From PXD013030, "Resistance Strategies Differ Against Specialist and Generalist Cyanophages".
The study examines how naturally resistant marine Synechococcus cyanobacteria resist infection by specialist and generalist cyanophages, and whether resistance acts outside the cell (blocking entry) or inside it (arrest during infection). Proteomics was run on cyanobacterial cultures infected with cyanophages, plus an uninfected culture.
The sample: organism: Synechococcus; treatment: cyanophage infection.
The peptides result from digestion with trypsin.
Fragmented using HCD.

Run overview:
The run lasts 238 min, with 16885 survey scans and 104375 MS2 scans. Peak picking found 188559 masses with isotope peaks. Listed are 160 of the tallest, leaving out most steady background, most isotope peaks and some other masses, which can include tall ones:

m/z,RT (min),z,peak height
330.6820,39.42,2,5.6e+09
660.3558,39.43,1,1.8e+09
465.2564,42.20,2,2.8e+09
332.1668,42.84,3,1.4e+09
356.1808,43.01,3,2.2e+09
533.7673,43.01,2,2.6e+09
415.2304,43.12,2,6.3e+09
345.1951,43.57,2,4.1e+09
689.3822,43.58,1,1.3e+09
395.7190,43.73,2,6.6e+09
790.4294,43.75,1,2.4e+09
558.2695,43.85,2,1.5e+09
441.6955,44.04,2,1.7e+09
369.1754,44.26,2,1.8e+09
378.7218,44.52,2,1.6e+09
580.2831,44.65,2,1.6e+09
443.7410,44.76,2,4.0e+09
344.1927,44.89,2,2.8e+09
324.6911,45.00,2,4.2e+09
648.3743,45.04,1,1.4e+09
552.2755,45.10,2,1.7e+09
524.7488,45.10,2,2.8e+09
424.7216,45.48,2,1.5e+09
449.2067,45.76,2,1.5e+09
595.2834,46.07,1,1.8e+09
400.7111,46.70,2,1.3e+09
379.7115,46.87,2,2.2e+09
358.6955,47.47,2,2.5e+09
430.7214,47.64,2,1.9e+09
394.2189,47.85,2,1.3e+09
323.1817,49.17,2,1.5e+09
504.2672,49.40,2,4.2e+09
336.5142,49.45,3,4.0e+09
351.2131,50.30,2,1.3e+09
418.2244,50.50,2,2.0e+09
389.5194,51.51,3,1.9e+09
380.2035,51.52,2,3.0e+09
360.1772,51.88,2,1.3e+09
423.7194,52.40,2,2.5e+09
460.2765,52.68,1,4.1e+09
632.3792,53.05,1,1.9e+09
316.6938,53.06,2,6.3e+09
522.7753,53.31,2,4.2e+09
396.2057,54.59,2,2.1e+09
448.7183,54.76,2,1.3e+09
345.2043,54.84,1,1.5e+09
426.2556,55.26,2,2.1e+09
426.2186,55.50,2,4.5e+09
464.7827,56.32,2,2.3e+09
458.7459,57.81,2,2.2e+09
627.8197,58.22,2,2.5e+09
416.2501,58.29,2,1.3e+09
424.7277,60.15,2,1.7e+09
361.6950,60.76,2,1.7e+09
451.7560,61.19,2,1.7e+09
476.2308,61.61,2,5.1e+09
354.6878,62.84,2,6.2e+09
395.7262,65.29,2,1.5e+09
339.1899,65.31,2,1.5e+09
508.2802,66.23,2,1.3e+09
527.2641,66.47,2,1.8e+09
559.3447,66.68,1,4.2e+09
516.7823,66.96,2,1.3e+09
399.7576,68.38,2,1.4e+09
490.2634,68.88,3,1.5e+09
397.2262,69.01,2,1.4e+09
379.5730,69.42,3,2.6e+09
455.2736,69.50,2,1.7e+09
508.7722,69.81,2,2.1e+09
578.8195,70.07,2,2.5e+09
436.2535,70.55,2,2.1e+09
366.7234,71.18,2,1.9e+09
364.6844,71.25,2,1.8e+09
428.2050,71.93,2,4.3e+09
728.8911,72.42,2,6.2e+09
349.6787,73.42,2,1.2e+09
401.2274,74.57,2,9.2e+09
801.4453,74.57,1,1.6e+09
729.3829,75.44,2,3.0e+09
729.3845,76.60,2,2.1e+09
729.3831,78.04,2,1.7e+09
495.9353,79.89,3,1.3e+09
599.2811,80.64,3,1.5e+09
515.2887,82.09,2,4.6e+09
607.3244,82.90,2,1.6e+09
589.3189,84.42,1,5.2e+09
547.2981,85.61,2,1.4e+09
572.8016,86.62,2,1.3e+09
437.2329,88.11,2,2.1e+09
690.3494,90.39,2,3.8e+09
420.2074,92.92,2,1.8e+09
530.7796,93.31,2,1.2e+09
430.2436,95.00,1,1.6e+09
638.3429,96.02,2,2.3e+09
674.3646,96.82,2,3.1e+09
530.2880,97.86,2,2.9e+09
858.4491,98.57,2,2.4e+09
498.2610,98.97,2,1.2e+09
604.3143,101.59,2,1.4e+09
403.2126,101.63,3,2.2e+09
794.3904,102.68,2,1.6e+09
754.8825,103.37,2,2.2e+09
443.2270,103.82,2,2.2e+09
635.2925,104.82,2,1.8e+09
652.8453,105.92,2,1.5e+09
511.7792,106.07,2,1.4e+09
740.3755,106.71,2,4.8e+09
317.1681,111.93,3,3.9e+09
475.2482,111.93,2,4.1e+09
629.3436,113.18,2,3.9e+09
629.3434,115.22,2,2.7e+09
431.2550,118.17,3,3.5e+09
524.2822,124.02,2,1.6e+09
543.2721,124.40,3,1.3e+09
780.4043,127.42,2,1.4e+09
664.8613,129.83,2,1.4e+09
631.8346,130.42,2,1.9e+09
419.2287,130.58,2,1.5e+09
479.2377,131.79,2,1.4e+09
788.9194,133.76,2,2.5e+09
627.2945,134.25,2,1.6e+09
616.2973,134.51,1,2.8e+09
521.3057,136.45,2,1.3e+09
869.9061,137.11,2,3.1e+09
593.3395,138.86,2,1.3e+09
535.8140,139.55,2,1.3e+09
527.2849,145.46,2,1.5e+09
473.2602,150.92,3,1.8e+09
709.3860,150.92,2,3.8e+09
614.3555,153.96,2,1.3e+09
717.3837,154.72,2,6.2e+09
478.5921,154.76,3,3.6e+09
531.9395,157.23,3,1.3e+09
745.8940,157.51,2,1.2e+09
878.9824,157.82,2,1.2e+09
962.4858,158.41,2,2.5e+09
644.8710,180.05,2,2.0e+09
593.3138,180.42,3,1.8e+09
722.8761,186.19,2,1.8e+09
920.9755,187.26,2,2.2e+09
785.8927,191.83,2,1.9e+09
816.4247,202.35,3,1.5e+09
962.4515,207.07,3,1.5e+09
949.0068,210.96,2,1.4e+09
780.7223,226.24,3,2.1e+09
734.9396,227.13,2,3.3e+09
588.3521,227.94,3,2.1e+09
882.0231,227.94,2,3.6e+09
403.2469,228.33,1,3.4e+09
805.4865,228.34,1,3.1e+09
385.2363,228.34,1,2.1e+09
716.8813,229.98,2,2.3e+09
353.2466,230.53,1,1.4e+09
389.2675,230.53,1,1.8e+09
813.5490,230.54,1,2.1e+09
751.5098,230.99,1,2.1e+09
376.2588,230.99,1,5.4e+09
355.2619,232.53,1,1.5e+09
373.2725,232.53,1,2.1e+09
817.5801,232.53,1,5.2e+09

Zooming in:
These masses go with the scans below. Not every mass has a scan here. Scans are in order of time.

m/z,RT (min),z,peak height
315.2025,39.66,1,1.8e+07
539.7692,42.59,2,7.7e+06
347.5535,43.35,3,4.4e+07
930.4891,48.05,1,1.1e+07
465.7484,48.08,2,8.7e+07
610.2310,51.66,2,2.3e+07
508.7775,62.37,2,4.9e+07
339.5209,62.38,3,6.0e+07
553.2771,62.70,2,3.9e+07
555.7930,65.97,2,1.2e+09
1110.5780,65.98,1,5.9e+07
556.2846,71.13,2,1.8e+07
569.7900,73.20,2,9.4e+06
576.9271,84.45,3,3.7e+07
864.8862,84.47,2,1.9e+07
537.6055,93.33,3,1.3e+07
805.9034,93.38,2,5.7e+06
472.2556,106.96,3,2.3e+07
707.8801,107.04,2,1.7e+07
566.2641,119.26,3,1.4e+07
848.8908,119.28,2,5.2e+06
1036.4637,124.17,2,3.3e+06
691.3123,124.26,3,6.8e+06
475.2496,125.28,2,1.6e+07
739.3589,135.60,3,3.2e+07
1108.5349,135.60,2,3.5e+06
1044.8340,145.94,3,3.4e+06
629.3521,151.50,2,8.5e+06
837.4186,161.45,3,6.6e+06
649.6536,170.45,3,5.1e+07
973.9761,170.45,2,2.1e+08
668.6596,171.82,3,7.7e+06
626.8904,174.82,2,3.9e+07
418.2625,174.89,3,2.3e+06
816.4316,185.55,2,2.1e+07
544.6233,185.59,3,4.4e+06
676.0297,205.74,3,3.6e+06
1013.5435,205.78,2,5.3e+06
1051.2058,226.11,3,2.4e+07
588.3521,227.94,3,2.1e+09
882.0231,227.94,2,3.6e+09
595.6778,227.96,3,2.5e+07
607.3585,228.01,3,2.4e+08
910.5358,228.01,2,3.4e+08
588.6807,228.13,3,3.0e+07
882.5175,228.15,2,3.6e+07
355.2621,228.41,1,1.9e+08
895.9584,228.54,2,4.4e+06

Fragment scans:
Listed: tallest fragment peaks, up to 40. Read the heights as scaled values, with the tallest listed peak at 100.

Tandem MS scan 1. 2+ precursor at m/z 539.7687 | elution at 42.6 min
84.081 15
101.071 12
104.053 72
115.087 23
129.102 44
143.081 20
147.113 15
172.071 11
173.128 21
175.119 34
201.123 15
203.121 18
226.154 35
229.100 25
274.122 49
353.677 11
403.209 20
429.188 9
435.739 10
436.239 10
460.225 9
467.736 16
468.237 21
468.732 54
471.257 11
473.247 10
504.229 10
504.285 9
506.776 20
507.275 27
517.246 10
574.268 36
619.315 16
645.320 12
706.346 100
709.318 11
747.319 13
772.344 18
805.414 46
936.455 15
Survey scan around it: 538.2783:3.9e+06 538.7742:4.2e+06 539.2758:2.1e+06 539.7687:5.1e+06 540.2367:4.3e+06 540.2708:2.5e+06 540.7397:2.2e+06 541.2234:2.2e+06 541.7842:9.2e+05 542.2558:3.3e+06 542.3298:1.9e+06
Ion assignments:
175.119: y1
504.285: y4
619.315: y5
706.346: y6
353.677: y6^2+
805.414: y7
403.209: y7^2+
936.455: y8
468.732: y8^2+
143.081: b2
274.122: b3
460.225: b5
115.087: a2
84.081: K-17 immonium
104.053: M immonium
Interpretation: AAMVSDSNKR
Posterior probability: 99%
Alternative assignments: none found

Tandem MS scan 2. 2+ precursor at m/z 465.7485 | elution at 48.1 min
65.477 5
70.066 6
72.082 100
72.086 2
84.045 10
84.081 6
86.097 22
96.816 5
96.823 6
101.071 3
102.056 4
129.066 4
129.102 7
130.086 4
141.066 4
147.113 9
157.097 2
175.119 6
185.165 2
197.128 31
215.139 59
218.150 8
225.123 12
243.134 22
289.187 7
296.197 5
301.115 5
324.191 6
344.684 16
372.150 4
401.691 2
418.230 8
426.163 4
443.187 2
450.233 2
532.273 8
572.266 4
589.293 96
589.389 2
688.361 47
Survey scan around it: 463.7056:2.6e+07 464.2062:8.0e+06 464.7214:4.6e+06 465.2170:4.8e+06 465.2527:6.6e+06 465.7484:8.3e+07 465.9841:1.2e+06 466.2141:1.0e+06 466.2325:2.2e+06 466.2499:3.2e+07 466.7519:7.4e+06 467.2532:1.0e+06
Ion assignments:
147.113: y1
218.150: y2
289.187: y3
418.230: y4
532.273: y5
589.293: y6
688.361: y7
344.684: y7^2+
243.134: b2
129.102: y1-18
130.086: y1-17
572.266: y6-17
225.123: b2-18
324.191: b3-18
102.056: a1
215.139: a2
157.097: int. VG
301.115: int. GNE
372.150: int. GNEA
72.082: V immonium
84.045: E-18 immonium
84.081: K-17 immonium
86.097: L/I immonium
Interpretation: ELVGNEAAK
Posterior probability: 99%
Alternative assignments: none found

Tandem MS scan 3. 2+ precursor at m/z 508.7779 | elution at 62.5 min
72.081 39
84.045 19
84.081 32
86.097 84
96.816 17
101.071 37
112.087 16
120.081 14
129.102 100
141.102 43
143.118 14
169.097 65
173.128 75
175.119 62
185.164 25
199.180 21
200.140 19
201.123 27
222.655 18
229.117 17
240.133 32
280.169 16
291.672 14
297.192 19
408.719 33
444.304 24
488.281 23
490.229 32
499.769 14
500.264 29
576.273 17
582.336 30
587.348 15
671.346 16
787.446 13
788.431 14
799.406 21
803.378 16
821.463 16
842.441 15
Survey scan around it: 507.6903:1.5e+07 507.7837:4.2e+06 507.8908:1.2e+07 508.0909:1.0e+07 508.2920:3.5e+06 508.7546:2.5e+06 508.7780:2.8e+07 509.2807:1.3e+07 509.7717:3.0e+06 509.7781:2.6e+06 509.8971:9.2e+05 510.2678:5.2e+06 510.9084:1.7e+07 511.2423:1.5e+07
Ion assignments:
175.119: y1
444.304: y3
280.169: y4^2+
408.719: y6^2+
201.123: b2
842.441: b7
671.346: y5-17
799.406: y6-17
173.128: a2
499.769: precursor-18^2+
500.264: precursor-17^2+
84.045: E-18 immonium
86.097: L/I immonium
101.071: Q immonium
112.087: R-17 immonium
Interpretation: SLQEDLRR
Posterior probability: 98%
Alternative assignments: none found

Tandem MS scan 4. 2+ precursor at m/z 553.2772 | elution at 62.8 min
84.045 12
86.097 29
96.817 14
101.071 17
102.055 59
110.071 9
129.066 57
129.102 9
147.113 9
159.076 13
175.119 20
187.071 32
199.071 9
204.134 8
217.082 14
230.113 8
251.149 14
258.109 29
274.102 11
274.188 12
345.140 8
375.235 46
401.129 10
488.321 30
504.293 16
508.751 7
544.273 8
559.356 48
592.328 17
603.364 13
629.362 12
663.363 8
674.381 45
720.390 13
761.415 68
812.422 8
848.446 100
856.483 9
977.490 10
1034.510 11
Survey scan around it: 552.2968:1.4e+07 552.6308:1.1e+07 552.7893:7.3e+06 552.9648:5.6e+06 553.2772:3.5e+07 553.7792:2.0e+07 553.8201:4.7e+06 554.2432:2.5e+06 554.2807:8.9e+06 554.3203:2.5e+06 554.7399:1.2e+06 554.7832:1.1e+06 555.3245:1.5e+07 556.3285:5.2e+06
Ion assignments:
175.119: y1
274.188: y2
375.235: y3
488.321: y4
559.356: y5
674.381: y6
761.415: y7
848.446: y8
977.490: y9
1034.510: y10
129.066: b2
258.109: b3
345.140: b4
508.751: y10-18^2+
101.071: a2
230.113: a3
544.273: precursor-18^2+
159.076: int. GE-28
187.071: int. GE
199.071: int. ES-18
217.082: int. ES
274.102: int. GES
84.045: E-18 immonium
86.097: L/I immonium
102.055: E immonium
Interpretation: AGESSDALTVR
Posterior probability: 99%
Alternative assignments: none found
Apparently also in the isolation window: HPVVAVTGSSGAGTSTVK (3+), giving y1 147.113, b5 504.293, y6 592.328, b6 603.364, y7 663.363, y8 720.390

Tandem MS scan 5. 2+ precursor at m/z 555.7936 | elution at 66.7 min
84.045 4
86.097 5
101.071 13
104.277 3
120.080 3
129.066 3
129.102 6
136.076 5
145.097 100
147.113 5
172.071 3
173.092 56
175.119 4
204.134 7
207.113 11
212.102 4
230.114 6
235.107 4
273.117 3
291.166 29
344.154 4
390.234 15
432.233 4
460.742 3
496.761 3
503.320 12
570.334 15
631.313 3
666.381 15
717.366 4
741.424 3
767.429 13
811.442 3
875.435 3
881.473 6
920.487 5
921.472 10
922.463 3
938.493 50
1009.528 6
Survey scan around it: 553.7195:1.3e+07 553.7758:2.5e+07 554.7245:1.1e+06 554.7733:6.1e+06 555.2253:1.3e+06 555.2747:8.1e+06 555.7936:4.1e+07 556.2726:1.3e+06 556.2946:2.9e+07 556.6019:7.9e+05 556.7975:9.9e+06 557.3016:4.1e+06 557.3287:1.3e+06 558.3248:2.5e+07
Ion assignments:
147.113: y1
204.134: y2
291.166: y3
390.234: y4
503.320: y5
666.381: y6
767.429: y7
881.473: y8
938.493: y9
1009.528: y10
173.092: b2
230.114: b3
344.154: b4
129.102: y1-18
432.233: y8-18^2+
920.487: y9-18
921.472: y9-17
460.742: y9-18^2+
212.102: b3-18
145.097: a2
101.071: int. AG-28
129.066: int. AG
172.071: int. GN
273.117: int. GNT
86.097: L/I immonium
136.076: Y immonium
Interpretation: TAGNTYLVSGK
Posterior probability: 99%
Alternative assignments: none found

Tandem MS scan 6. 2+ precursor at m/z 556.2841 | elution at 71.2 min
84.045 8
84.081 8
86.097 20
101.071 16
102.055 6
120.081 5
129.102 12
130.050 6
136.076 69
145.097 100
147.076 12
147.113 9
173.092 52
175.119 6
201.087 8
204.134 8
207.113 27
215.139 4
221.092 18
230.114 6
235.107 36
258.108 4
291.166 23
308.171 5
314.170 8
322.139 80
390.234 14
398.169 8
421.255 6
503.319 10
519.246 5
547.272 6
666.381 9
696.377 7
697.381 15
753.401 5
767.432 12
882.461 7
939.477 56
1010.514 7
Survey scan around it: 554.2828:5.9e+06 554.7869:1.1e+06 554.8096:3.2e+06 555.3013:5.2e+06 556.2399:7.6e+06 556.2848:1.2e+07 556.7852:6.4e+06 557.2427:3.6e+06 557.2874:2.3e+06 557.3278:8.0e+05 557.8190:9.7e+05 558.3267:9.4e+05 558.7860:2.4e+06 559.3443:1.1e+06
Against scan 5, the neutral mass is about 0.98 Da heavier. Recurring here: scan 5's b3, y1, y2, y3, y4, y5, y6 and y7. Moved by the same mass: that scan's y8 to 882.461, y9 to 939.477, y10 to 1010.514.
Ion assignments:
147.113: y1
204.134: y2
291.166: y3
390.234: y4
503.319: y5
666.381: y6
767.432: y7
882.461: y8
939.477: y9
1010.514: y10
173.092: b2
230.114: b3
129.102: y1-18
145.097: a2
84.081: K-17 immonium
86.097: L/I immonium
136.076: Y immonium
Interpretation: TAGN(+0.98)TYLVSGK
Posterior probability: 99%
Alternative assignments: none found

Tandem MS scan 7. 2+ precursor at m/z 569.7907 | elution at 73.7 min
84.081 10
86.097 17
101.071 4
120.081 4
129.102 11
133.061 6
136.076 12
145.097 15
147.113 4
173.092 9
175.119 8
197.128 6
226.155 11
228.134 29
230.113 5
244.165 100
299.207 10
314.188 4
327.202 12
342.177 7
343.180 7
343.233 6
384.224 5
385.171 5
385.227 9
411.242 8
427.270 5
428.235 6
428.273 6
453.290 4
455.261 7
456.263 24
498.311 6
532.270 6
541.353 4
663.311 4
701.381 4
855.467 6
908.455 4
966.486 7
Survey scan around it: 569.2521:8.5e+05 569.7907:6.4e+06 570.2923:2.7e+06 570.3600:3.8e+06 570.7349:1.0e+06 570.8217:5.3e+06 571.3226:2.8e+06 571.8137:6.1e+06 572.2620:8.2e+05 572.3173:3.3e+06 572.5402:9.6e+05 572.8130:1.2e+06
Ion assignments:
147.113: y1
966.486: y9
173.092: b2
230.113: b3
129.102: y1-18
145.097: a2
84.081: K-17 immonium
86.097: L/I immonium
136.076: Y immonium
Interpretation: TAGNTYLVS(+27.99)GK
Posterior probability: 20%
Alternative assignments: TAGNT(+27.99)YLVSGK [15%]

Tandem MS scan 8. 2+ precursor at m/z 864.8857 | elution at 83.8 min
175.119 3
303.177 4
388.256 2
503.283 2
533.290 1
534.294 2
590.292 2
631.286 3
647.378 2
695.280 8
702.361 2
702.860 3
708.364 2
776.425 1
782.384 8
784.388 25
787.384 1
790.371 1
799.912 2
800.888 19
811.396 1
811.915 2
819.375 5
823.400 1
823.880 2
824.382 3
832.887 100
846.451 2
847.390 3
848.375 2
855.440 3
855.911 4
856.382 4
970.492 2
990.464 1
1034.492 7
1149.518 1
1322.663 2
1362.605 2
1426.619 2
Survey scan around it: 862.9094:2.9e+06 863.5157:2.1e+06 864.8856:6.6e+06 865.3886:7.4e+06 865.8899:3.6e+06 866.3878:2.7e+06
Ion assignments:
175.119: y1
303.177: y2
1034.492: y9
1149.518: y10
695.280: b5
970.492: y9-64
631.286: b5-64
1362.605: b12-64
832.887: precursor-64^2+
Interpretation: M(+15.99)RFEDASSPLM(+15.99)EQR
Posterior probability: 90%
Alternative assignments: none found

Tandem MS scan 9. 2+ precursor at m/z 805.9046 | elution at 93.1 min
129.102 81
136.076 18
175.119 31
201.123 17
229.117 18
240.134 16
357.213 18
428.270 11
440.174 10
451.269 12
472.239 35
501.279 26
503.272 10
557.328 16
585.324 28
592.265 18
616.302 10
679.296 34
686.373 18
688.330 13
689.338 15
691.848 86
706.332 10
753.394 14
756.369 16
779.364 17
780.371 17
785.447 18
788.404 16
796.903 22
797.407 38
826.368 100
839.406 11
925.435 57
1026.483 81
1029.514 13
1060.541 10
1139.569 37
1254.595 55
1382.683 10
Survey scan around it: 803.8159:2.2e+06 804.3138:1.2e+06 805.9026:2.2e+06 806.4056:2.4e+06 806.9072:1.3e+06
Ion assignments:
175.119: y1
592.265: y5
679.296: y6
826.368: y7
925.435: y8
1026.483: y9
1139.569: y10
1254.595: y11
1382.683: y12
691.848: y12^2+
756.369: y13^2+
229.117: b2
357.213: b3
472.239: b4
585.324: b5
686.373: b6
785.447: b7
201.123: a2
557.328: a5
796.903: precursor-18^2+
797.407: precursor-18^2+ iso1
Interpretation: VEKDLTVFSSNSER
Posterior probability: 99%
Alternative assignments: none found

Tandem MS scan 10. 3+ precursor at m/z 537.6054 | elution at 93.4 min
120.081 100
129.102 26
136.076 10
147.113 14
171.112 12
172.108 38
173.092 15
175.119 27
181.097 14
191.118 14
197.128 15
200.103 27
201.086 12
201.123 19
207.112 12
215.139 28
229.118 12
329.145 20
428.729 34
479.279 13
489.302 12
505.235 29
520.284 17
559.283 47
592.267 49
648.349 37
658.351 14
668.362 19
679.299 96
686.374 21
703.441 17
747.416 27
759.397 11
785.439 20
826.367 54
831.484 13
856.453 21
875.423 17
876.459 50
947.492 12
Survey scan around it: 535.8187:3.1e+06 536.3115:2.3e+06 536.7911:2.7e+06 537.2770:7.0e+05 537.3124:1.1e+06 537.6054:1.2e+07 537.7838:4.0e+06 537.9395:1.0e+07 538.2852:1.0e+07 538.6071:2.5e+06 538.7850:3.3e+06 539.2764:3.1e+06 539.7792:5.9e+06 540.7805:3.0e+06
Same neutral mass as scan 9, at another charge and at about the same time. Shared peaks include that scan's b2, b6, b7, y1, y5, y6 and y7.
Ion assignments:
175.119: y1
505.235: y4
592.267: y5
679.299: y6
826.367: y7
229.118: b2
686.374: b6
785.439: b7
668.362: b6-18
201.123: a2
197.128: int. LT-18
215.139: int. LT
120.081: F immonium
Interpretation: VEKDLTVFSSNSER
Posterior probability: 99%
Alternative assignments: none found

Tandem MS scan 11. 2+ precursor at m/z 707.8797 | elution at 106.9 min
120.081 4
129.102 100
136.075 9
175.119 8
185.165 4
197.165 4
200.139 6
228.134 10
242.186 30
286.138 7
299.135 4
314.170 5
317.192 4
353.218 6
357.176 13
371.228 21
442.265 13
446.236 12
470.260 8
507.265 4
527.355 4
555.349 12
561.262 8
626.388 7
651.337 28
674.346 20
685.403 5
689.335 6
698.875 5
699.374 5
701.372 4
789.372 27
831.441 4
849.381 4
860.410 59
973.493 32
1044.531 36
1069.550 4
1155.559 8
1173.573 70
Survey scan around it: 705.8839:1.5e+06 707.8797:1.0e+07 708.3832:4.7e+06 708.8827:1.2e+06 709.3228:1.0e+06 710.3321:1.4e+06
Ion assignments:
175.119: y1
317.192: y3
446.236: y4
561.262: y5
674.346: y6
789.372: y7
860.410: y8
973.493: y9
1044.531: y10
1173.573: y11
651.337: y12^2+
242.186: b2
371.228: b3
442.265: b4
555.349: b5
626.388: b6
1155.559: y11-18
353.218: b3-18
527.355: a5
698.875: precursor-18^2+
314.170: int. EAL
699.374: precursor-18^2+ iso1
Interpretation: LKEALADLDEAAR
Posterior probability: 99%
Alternative assignments: none found

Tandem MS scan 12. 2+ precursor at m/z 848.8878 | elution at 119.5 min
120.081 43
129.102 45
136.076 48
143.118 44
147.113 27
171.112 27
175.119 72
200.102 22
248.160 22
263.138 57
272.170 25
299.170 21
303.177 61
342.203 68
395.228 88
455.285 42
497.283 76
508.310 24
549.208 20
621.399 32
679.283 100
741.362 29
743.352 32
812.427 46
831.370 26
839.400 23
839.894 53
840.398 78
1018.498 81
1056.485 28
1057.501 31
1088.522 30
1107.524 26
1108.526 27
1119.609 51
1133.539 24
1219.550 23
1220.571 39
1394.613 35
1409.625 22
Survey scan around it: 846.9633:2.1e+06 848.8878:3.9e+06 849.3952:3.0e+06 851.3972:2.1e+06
Ion assignments:
175.119: y1
303.177: y2
1018.498: y9
1133.539: y10
1409.625: y12
679.283: b5
1394.613: b12
839.894: precursor-18^2+
120.081: F immonium
840.398: precursor-18^2+ iso1
Interpretation: MRFEDASSPLMEQR
Posterior probability: 90%
Alternative assignments: none found

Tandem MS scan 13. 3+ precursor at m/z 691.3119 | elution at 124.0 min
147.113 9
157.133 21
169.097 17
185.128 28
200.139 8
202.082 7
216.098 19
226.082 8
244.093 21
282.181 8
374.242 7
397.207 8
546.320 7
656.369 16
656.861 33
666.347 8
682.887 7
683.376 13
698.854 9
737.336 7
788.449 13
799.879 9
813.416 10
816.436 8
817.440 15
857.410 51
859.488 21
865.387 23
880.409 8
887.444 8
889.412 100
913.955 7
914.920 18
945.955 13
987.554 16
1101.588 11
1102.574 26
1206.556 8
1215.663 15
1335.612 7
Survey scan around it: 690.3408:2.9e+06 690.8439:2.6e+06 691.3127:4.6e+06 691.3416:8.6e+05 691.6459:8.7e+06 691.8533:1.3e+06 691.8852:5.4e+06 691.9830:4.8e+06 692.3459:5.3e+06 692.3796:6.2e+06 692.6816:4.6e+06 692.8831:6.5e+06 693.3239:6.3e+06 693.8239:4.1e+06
Ion assignments:
147.113: y1
374.242: y4
666.347: y6
813.416: y7
1206.556: y10
1335.612: y11
865.387: y15^2+
914.920: y16^2+
244.093: b2
226.082: b2-18
216.098: a2
Interpretation: NEVGEAHEETYFYEGGIK
Posterior probability: 90%
Alternative assignments: none found

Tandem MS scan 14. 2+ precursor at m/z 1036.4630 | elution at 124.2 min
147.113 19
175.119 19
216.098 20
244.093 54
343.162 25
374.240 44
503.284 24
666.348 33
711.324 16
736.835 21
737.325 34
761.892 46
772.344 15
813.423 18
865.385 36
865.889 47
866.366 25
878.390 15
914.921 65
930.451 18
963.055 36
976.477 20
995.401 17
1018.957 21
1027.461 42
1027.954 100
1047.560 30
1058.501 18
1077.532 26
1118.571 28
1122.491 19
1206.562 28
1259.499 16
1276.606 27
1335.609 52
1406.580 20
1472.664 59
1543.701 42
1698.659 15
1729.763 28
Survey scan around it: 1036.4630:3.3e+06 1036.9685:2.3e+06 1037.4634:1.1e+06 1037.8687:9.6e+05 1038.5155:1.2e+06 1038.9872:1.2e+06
The same neutral mass as scan 13, at another charge and at about the same time. Shared peaks include scan 13's y1, y4, y6, y7, y10, y11, y15^2+ and y16^2+.
Ion assignments:
147.113: y1
374.240: y4
503.284: y5
666.348: y6
813.423: y7
976.477: y8
1077.532: y9
1206.562: y10
1335.609: y11
1472.664: y12
736.835: y12^2+
1543.701: y13
772.344: y13^2+
1729.763: y15
865.385: y15^2+
914.921: y16^2+
244.093: b2
343.162: b3
737.325: b7
866.366: b8
995.401: b9
1259.499: b11
1406.580: b12
1698.659: b14
216.098: a2
1027.461: precursor-18^2+
1027.954: precursor-17^2+
865.889: y15^2+ iso1
Interpretation: NEVGEAHEETYFYEGGIK
Posterior probability: 99%
Alternative assignments: none found

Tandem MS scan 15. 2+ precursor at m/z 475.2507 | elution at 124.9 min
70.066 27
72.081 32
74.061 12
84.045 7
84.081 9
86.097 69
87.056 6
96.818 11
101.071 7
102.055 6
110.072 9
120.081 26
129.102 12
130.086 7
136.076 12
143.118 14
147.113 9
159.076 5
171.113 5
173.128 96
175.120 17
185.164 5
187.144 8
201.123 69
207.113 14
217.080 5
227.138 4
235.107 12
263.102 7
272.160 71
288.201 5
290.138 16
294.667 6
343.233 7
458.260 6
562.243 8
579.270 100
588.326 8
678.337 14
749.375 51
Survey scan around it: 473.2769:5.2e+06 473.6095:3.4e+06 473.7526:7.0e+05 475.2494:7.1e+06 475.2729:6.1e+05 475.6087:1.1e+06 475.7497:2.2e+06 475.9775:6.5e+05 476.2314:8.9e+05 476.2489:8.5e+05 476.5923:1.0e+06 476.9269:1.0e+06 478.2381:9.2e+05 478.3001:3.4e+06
Ion assignments:
175.120: y1
579.270: y4
290.138: y4^2+
678.337: y5
749.375: y6
201.123: b2
272.160: b3
562.243: y4-17
173.128: a2
143.118: int. AV-28
171.113: int. AV
70.066: P immonium
72.081: V immonium
86.097: L/I immonium
120.081: F immonium
Interpretation: SLAVPC(+57.02)FR
Posterior probability: 95%
Alternative assignments: none found

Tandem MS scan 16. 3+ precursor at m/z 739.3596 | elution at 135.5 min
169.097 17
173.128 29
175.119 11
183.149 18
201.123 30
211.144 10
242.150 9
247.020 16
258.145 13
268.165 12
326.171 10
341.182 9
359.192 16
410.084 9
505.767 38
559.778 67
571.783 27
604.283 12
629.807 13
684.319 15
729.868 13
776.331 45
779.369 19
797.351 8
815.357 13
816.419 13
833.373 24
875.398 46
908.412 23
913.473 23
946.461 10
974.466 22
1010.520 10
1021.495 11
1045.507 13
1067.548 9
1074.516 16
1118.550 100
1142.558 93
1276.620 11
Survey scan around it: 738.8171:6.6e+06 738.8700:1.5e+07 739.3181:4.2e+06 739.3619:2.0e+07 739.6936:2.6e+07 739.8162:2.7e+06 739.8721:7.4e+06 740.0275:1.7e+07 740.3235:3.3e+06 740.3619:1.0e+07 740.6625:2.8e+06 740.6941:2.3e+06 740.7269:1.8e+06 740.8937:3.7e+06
Ion assignments:
175.119: y1
604.283: y4
776.331: y6
875.398: y7
974.466: y8
1045.507: y9
1142.558: y10
571.783: y10^2+
211.144: b2
326.171: b3
833.373: b8
946.461: b9
1074.516: b10
684.319: b7-18
815.357: b8-18
183.149: a2
169.097: int. PA
242.150: int. LQ
268.165: int. PAV
Interpretation: PLDSTSTMLQPAVVGDEHYR
Posterior probability: 99%
Alternative assignments: none found

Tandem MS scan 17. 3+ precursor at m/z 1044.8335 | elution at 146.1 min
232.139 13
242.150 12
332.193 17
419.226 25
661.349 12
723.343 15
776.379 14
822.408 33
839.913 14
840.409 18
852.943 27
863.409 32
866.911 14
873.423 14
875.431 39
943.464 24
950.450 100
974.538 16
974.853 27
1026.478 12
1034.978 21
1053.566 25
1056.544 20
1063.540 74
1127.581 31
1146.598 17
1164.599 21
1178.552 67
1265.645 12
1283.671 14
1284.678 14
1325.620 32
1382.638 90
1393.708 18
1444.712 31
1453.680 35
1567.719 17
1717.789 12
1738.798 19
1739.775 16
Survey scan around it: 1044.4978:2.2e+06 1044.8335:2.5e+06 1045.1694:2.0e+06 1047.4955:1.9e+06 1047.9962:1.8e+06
Ion assignments:
332.193: y3
419.226: y4
661.349: y6
776.379: y7
863.409: y8
950.450: y9
1178.552: y11
1325.620: y12
1382.638: y13
1453.680: y14
1567.719: y15
1738.798: y17
242.150: b2
723.343: b6
822.408: b7
1063.540: b9
1164.599: b10
1265.645: b11
1393.708: b12
839.913: b15^2+
875.431: b16^2+
1034.978: b19^2+
1146.598: b10-18
866.911: b16-17^2+
1026.478: b19-17^2+
840.409: b15^2+ iso1
Interpretation: LQQDHTVQLTTQGNNAGFDLSSDELSGQK isolated at M+1
Posterior probability: 99%
Alternative assignments: none found

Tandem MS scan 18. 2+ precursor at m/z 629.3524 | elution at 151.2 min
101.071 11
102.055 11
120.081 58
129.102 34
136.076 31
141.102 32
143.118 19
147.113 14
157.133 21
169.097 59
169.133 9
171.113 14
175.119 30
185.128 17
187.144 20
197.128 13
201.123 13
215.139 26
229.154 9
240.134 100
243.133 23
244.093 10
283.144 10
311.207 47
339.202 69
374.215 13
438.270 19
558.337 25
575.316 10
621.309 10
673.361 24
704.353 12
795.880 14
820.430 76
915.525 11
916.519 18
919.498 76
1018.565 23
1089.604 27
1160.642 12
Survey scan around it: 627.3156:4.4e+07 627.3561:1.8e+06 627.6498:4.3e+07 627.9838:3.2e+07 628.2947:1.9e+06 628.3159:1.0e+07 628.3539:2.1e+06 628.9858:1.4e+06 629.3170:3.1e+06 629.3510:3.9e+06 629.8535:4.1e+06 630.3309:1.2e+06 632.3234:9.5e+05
Ion assignments:
175.119: y1
374.215: y4
558.337: y6
673.361: y7
820.430: y8
919.498: y9
1018.565: y10
1089.604: y11
1160.642: y12
169.097: b2
240.134: b3
339.202: b4
438.270: b5
141.102: a2
311.207: a4
143.118: int. AV-28
157.133: int. AI-28
171.113: int. AV
185.128: int. AI
120.081: F immonium
Interpretation: PAAVVFDAIGAAR
Posterior probability: 99%
Alternative assignments: none found

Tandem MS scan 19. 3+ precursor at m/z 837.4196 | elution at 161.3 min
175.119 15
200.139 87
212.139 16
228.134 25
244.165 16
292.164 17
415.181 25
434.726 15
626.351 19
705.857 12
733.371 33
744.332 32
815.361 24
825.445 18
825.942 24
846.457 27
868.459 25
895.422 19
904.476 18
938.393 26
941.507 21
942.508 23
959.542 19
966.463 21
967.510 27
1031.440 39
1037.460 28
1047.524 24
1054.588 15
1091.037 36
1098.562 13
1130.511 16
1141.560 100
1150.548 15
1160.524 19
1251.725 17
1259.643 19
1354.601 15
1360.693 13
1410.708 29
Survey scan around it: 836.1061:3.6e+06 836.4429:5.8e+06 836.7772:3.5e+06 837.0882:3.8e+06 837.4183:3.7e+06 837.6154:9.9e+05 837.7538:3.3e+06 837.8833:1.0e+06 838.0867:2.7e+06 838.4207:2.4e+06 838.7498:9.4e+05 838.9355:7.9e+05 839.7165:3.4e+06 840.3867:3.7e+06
Ion assignments:
244.165: y2
1410.708: y13
705.857: y13^2+
868.459: b9
434.726: b9^2+
967.510: b10
1098.562: b11
Interpretation: VHTSTATVAVMPEADAVEVQLDPK isolated at M+2
Posterior probability: 35%
Alternative assignments: none found

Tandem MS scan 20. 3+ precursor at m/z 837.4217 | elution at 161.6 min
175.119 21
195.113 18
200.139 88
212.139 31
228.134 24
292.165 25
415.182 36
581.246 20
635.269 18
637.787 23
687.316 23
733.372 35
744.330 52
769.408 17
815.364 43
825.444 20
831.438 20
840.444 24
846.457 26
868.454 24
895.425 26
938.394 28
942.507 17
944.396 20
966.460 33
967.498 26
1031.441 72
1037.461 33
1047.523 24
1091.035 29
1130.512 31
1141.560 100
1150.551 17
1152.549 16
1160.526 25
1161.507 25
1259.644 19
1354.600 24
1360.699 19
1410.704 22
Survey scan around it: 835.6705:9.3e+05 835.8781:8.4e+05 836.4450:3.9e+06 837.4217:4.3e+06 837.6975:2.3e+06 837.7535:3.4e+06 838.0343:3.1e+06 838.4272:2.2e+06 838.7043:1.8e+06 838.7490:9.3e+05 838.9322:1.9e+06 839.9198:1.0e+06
Ion assignments:
1410.704: y13
868.454: b9
Interpretation: VHTSTATVAVMPEADAVEVQLDPK isolated at M+2
Posterior probability: 35%
Alternative assignments: VHTSTATVAVMPEADAVEVQ(+0.98)LDPK isolated at M+1 [10%]

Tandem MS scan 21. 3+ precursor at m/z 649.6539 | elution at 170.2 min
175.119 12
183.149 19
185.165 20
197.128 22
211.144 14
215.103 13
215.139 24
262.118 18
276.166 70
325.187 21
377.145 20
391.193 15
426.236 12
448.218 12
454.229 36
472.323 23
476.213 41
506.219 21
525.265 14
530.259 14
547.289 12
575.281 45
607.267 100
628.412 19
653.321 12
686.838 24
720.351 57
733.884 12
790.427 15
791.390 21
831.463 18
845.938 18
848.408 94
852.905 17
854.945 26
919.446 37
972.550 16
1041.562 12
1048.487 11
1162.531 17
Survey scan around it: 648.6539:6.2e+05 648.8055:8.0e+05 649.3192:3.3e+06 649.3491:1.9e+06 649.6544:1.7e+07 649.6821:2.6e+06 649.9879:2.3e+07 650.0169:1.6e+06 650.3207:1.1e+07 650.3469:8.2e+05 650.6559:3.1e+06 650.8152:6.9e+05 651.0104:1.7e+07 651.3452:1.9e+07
Ion assignments:
175.119: y1
276.166: y2
391.193: y3
506.219: y4
607.267: y5
720.351: y6
791.390: y7
848.408: y8
919.446: y9
1048.487: y10
1162.531: y11
686.838: y13^2+
215.103: b2
476.213: b4
575.281: b5
448.218: a4
547.289: a5
183.149: int. PL-28
197.128: int. VP
211.144: int. PL
215.139: int. IT
262.118: int. FN
325.187: int. PLN
377.145: int. DFN
454.229: int. PLNE
525.265: int. PLNEA
Interpretation: VDFNVPLNEAGAITDDTR
Posterior probability: 99%
Alternative assignments: none found

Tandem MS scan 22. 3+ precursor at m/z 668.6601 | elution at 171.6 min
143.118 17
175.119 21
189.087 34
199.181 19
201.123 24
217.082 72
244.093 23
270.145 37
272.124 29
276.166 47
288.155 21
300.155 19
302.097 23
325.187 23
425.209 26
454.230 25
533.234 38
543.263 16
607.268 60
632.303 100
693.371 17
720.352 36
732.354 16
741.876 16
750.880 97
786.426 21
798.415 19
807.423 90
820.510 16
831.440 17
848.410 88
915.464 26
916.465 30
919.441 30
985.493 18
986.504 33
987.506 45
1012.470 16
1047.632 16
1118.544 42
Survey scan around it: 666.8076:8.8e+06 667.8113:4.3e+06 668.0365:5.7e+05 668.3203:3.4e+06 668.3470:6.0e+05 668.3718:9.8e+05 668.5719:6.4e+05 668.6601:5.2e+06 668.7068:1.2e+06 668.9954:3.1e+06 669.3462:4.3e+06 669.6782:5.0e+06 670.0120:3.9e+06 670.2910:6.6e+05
Compared with scan 21, the neutral mass is about 57.02 Da heavier. Recurring here: that scan's y1, y2, y5, y6, y8 and y9. Shifted by that mass: that scan's b2 to 272.124, b4 to 533.234, b5 to 632.303.
Ion assignments:
175.119: y1
276.166: y2
607.268: y5
720.352: y6
848.410: y8
919.441: y9
272.124: b2
533.234: b4
632.303: b5
325.187: int. PLN
454.230: int. PLNE
Interpretation: (+57.02)-VDFNVPLNEAGAITDDTR
Posterior probability: 70%
Alternative assignments: none found

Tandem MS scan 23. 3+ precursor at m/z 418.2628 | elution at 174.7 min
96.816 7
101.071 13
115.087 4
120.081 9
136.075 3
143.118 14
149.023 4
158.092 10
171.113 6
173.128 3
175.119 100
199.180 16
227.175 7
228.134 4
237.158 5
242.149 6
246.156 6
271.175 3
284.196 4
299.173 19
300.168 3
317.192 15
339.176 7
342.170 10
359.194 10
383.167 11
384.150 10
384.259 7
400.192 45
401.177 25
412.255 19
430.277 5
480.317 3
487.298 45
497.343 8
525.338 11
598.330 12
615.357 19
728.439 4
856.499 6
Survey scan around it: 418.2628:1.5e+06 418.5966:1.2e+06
Ion assignments:
175.119: y1
246.156: y2
317.192: y3
430.277: y4
487.298: y5
615.357: y6
728.439: y7
856.499: y9
227.175: b2
284.196: b3
525.338: b6
158.092: y1-17
300.168: y3-17
598.330: y6-17
199.180: a2
497.343: a6
412.255: precursor-18^3+
143.118: int. IG-28
171.113: int. IG
228.134: int. GIG
242.149: int. IQ
299.173: int. IQG
101.071: Q immonium
Interpretation: IIGIGAIQGLAAR
Posterior probability: 99%
Alternative assignments: none found

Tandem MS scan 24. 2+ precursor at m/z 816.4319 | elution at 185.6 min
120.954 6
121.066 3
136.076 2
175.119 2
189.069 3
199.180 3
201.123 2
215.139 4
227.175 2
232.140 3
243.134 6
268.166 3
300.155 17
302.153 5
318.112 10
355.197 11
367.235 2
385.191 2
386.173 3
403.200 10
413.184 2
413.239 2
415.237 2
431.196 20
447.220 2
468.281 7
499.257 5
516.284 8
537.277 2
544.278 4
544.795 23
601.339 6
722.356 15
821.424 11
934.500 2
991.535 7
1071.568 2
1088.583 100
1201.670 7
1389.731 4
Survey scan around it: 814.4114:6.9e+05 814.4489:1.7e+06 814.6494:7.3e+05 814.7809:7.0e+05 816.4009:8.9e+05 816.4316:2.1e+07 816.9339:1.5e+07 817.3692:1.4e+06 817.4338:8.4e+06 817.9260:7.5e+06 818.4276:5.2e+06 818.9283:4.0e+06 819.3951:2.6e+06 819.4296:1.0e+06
Ion assignments:
175.119: y1
232.140: y2
537.277: y5
722.356: y7
821.424: y8
991.535: y10
1088.583: y11
544.795: y11^2+
1201.670: y12
601.339: y12^2+
1389.731: y14
243.134: b2
300.155: b3
431.196: b4
544.278: b5
413.184: b4-18
215.139: a2
403.200: a4
516.284: a5
189.069: int. GM
268.166: int. LPG
302.153: int. GML
318.112: int. EGM
367.235: int. PGLV
Interpretation: LEGMLPGLVGQSFAGR
Posterior probability: 99%
Alternative assignments: none found

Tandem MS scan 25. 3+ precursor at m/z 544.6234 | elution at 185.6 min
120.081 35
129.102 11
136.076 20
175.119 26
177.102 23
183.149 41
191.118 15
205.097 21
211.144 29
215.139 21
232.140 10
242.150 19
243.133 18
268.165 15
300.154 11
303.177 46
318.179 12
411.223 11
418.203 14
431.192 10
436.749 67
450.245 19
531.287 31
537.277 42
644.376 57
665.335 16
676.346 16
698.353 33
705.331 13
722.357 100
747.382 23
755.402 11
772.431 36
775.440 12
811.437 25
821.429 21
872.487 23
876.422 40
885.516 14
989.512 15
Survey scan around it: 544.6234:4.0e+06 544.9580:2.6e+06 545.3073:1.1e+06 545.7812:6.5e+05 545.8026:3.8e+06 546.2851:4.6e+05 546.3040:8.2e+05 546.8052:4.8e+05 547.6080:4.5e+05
The same neutral mass as scan 24, at another charge and at about the same time. Recurring here: scan 24's b2, b3, b4, y1, y2, y5, y7 and y8.
Ion assignments:
175.119: y1
232.140: y2
303.177: y3
450.245: y4
537.277: y5
665.335: y6
722.357: y7
821.429: y8
243.133: b2
300.154: b3
431.192: b4
698.353: b7
811.437: b8
705.331: y7-17
215.139: a2
183.149: int. LP-28
211.144: int. LP
268.165: int. LPG
120.081: F immonium
Interpretation: LEGMLPGLVGQSFAGR
Posterior probability: 99%
Alternative assignments: none found
Apparently also in the isolation window: GFLQLLDQR (2+), giving b2 205.097, b3 318.179, y3 418.203, y4 531.287, y5 644.376, y6 772.431, y7 885.516

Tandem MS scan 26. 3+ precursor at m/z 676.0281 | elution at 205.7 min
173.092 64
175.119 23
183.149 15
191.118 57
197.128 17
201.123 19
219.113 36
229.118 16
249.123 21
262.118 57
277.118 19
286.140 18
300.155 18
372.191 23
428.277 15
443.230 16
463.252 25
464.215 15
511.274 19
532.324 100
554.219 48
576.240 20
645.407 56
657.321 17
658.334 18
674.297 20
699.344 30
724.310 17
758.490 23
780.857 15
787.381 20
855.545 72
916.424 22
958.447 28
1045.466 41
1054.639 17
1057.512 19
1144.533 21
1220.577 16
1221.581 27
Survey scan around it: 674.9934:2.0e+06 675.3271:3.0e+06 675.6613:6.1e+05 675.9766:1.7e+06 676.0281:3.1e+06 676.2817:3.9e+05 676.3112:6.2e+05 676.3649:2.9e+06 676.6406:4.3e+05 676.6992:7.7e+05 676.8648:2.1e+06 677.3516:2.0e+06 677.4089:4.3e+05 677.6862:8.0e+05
Ion assignments:
175.119: y1
532.324: y4
645.407: y5
758.490: y6
855.545: y7
428.277: y7^2+
277.118: b2
576.240: b5
249.123: a2
286.140: int. VAD
Interpretation: FENGQPVVADNPIIPFIR
Posterior probability: 90%
Alternative assignments: none found

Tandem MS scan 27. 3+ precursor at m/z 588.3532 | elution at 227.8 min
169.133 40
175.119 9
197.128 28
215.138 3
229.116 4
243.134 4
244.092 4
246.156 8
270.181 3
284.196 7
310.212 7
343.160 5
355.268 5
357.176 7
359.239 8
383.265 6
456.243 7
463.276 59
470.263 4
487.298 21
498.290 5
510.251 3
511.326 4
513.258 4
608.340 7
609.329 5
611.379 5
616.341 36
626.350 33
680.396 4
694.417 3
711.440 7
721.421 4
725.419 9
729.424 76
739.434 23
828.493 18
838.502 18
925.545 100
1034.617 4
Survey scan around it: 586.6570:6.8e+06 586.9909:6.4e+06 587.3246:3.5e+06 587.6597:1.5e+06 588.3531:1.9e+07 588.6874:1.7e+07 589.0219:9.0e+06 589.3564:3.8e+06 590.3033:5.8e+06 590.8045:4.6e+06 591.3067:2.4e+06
Ion assignments:
175.119: y1
246.156: y2
359.239: y3
487.298: y4
616.341: y5
729.424: y6
828.493: y7
925.545: y8
463.276: y8^2+
284.196: b3
383.265: b4
511.326: b5
626.350: b6
739.434: b7
838.502: b8
1034.617: b10
608.340: b6-18
609.329: b6-17
721.421: b7-18
355.268: a4
711.440: a7
169.133: int. VP-28
197.128: int. VP
215.138: int. LE-28
229.116: int. DL
243.134: int. LE
244.092: int. QD
270.181: int. GLV
310.212: int. LVP
343.160: int. VQD
357.176: int. QDL
456.243: int. LVQD
470.263: int. VLEQ
680.396: int. PVLEQI
Interpretation: IGLVQDLVPVLEQIAR
Posterior probability: 99%
Alternative assignments: none found

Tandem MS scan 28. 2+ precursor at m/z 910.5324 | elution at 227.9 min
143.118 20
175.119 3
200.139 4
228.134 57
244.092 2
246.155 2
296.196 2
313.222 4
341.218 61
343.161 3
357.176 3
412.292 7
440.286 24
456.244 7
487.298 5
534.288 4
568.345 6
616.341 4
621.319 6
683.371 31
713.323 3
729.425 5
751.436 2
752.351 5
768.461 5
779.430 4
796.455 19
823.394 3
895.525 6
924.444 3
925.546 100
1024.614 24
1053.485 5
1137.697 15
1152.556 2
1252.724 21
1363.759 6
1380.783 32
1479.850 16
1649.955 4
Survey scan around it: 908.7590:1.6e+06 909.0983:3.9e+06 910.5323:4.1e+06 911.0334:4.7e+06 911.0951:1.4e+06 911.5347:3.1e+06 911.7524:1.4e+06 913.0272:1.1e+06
Relative to scan 27, this peptide measures about 57.01 Da heavier. Shared peaks include scan 27's y1, y2, y4, y5, y6 and y8. Shifted by that mass: that scan's b3 to 341.218, b4 to 440.286, b5 to 568.345, b6 to 683.371, b7 to 796.455.
Ion assignments:
175.119: y1
246.155: y2
487.298: y4
616.341: y5
729.425: y6
925.546: y8
1024.614: y9
1137.697: y10
1252.724: y11
1380.783: y12
1479.850: y13
1649.955: y15
228.134: b2
341.218: b3
440.286: b4
568.345: b5
683.371: b6
796.455: b7
895.525: b8
1363.759: y12-17
779.430: b7-17
143.118: a1
200.139: a2
313.222: a3
412.292: a4
768.461: a7
244.092: int. QD
296.196: int. VPV
343.161: int. VQD
357.176: int. QDL
456.244: int. LVQD
Interpretation: (+57.02)-IGLVQDLVPVLEQIAR
Posterior probability: 90%
Alternative assignments: none found

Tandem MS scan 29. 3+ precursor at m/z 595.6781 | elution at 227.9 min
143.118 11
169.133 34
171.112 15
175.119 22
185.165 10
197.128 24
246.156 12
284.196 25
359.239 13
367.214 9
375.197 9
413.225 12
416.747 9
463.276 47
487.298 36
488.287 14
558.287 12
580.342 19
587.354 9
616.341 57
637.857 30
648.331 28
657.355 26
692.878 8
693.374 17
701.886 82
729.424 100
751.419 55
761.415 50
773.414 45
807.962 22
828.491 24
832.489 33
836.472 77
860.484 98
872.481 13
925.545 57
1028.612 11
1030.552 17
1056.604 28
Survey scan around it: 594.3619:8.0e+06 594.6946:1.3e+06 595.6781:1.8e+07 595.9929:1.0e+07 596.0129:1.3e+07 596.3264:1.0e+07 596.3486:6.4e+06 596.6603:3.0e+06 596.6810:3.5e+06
Relative to scan 27, the neutral mass is about 21.97 Da heavier. The peaks in common include that scan's y2, y3, y4, y5, y6, y7, y8 and y8^2+. Moved by the same mass: that scan's b6 to 648.331, b7 to 761.415, b8 to 860.484, b10 to 1056.604.
Ion assignments:
175.119: y1
246.156: y2
359.239: y3
487.298: y4
616.341: y5
729.424: y6
828.491: y7
925.545: y8
463.276: y8^2+
637.857: y11^2+
701.886: y12^2+
751.419: y13^2+
807.962: y14^2+
836.472: y15^2+
171.112: b2
284.196: b3
648.331: b6
761.415: b7
860.484: b8
1056.604: b10
692.878: y12-18^2+
693.374: y12-17^2+
143.118: a2
832.489: a8
1028.612: a10
169.133: int. VP-28
197.128: int. VP
Interpretation: IGLVQDLVPVLEQIAR with a sodium ion in place of a proton (+21.982 Da); the site is not settled
Posterior probability: 90%
Alternative assignments: none found

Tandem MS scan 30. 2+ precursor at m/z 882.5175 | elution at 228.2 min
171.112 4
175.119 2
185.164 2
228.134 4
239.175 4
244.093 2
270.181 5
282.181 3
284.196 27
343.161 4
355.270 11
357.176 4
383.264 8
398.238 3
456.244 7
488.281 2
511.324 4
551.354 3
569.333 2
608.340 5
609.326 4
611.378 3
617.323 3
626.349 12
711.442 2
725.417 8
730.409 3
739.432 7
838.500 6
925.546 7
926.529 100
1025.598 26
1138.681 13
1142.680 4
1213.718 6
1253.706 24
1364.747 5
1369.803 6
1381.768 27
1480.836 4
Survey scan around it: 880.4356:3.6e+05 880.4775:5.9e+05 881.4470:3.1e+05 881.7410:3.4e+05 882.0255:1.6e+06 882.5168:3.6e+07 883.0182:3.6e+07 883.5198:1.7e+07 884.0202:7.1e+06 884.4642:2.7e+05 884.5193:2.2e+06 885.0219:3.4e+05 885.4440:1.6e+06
Compared with scan 27, this peptide measures about 0.98 Da heavier. Shared peaks include that scan's b3, b4, b5, b6, b7, b8 and y1. Shifted by that mass: scan 27's y4 to 488.281, y5 to 617.323, y6 to 730.409, y8 to 926.529.
Ion assignments:
175.119: y1
488.281: y4
617.323: y5
730.409: y6
926.529: y8
1025.598: y9
1138.681: y10
1253.706: y11
1381.768: y12
1480.836: y13
171.112: b2
284.196: b3
383.264: b4
511.324: b5
626.349: b6
739.432: b7
838.500: b8
1364.747: y12-17
608.340: b6-18
609.326: b6-17
355.270: a4
711.442: a7
228.134: int. VQ
244.093: int. QD
270.181: int. GLV
343.161: int. VQD
357.176: int. QDL
398.238: int. GLVQ
456.244: int. LVQD
Interpretation: IGLVQDLVPVLEQ(+0.98)IAR
Posterior probability: 95%
Alternative assignments: none found

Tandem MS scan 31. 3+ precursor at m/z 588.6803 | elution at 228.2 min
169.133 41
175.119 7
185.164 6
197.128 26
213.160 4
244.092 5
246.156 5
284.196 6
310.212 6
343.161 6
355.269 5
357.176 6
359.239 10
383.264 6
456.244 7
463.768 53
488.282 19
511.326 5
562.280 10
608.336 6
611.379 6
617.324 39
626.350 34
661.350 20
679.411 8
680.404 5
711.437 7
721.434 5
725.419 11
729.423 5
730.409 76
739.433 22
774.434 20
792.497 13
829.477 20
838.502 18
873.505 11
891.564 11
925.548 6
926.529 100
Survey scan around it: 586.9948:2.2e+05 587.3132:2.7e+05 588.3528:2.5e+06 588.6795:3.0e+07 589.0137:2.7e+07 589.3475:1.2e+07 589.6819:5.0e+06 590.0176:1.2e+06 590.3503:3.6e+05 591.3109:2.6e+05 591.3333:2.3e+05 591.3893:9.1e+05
Same neutral mass as scan 30, at another charge and at about the same time. Recurring here: scan 30's b6, b7, b8, y1, y4, y5, y6 and y8.
Ion assignments:
175.119: y1
246.156: y2
359.239: y3
488.282: y4
617.324: y5
730.409: y6
829.477: y7
926.529: y8
463.768: y8^2+
284.196: b3
383.264: b4
511.326: b5
626.350: b6
739.433: b7
838.502: b8
608.336: b6-18
355.269: a4
711.437: a7
169.133: int. VP-28
185.164: int. LV-28
197.128: int. VP
213.160: int. LV
244.092: int. QD
310.212: int. LVP
343.161: int. VQD
357.176: int. QDL
456.244: int. LVQD
Interpretation: IGLVQDLVPVLEQ(+0.98)IAR
Posterior probability: 99%
Alternative assignments: none found

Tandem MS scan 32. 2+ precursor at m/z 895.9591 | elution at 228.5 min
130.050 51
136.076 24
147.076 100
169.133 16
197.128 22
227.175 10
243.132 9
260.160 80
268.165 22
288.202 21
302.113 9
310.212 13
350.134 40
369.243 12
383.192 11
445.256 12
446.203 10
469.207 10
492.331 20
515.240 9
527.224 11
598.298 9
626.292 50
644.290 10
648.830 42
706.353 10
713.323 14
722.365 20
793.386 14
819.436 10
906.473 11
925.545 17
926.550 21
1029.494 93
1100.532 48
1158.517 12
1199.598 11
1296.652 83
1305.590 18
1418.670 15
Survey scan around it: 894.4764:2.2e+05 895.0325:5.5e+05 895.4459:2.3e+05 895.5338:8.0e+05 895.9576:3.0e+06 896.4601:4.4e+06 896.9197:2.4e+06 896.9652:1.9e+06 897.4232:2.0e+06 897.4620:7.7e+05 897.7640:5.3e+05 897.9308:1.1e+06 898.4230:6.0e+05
Ion assignments:
147.076: y1
260.160: y2
302.113: b2
527.224: b5
626.292: b6
713.323: b7
1158.517: b11
1305.590: b12
1418.670: b13
130.050: y1-17
243.132: y2-17
598.298: a6
268.165: int. PAV
446.203: int. SPFN
706.353: int. PFNSFL
Interpretation: DWGPAVSPFNSFLLLQ
Posterior probability: 99%
Alternative assignments: none found

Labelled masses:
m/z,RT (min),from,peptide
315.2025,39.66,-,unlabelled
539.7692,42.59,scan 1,AAMVSDSNKR
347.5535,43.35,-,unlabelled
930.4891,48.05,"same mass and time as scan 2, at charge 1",ELVGNEAAK
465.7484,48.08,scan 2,ELVGNEAAK
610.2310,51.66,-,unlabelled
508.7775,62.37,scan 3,SLQEDLRR
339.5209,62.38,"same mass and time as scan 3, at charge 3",SLQEDLRR
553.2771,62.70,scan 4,AGESSDALTVR
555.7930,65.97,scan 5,TAGNTYLVSGK
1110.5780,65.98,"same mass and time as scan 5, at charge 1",TAGNTYLVSGK
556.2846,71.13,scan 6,TAGN(+0.98)TYLVSGK
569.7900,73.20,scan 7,TAGNTYLVS(+27.99)GK (only a guess)
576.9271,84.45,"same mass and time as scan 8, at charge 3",M(+15.99)RFEDASSPLM(+15.99)EQR
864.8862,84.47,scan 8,M(+15.99)RFEDASSPLM(+15.99)EQR
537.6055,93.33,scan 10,VEKDLTVFSSNSER
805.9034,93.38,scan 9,VEKDLTVFSSNSER
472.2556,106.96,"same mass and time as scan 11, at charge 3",LKEALADLDEAAR
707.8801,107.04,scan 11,LKEALADLDEAAR
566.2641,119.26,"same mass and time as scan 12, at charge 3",MRFEDASSPLMEQR
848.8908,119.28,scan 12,MRFEDASSPLMEQR
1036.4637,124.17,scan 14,NEVGEAHEETYFYEGGIK
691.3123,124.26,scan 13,NEVGEAHEETYFYEGGIK
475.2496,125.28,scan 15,SLAVPC(+57.02)FR
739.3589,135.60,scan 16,PLDSTSTMLQPAVVGDEHYR
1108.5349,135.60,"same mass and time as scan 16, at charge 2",PLDSTSTMLQPAVVGDEHYR
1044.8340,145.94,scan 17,LQQDHTVQLTTQGNNAGFDLSSDELSGQK isolated at M+1
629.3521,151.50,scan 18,PAAVVFDAIGAAR
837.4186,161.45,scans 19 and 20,VHTSTATVAVMPEADAVEVQLDPK isolated at M+2 (only a guess)
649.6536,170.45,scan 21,VDFNVPLNEAGAITDDTR
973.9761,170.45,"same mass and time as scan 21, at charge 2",VDFNVPLNEAGAITDDTR
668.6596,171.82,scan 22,(+57.02)-VDFNVPLNEAGAITDDTR (uncertain)
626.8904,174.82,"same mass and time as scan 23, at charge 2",IIGIGAIQGLAAR
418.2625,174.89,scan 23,IIGIGAIQGLAAR
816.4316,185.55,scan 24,LEGMLPGLVGQSFAGR
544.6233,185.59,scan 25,LEGMLPGLVGQSFAGR
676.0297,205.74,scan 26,FENGQPVVADNPIIPFIR
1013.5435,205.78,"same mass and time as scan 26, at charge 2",FENGQPVVADNPIIPFIR
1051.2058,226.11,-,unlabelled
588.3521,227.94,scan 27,IGLVQDLVPVLEQIAR
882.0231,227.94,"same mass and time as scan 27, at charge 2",IGLVQDLVPVLEQIAR
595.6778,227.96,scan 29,"IGLVQDLVPVLEQIAR plus a sodium ion in place of a proton (+21.982 Da), site not determined"
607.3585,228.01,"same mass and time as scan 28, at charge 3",(+57.02)-IGLVQDLVPVLEQIAR
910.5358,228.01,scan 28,(+57.02)-IGLVQDLVPVLEQIAR
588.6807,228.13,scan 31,IGLVQDLVPVLEQ(+0.98)IAR
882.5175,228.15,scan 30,IGLVQDLVPVLEQ(+0.98)IAR
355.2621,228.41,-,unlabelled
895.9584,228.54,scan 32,DWGPAVSPFNSFLLLQ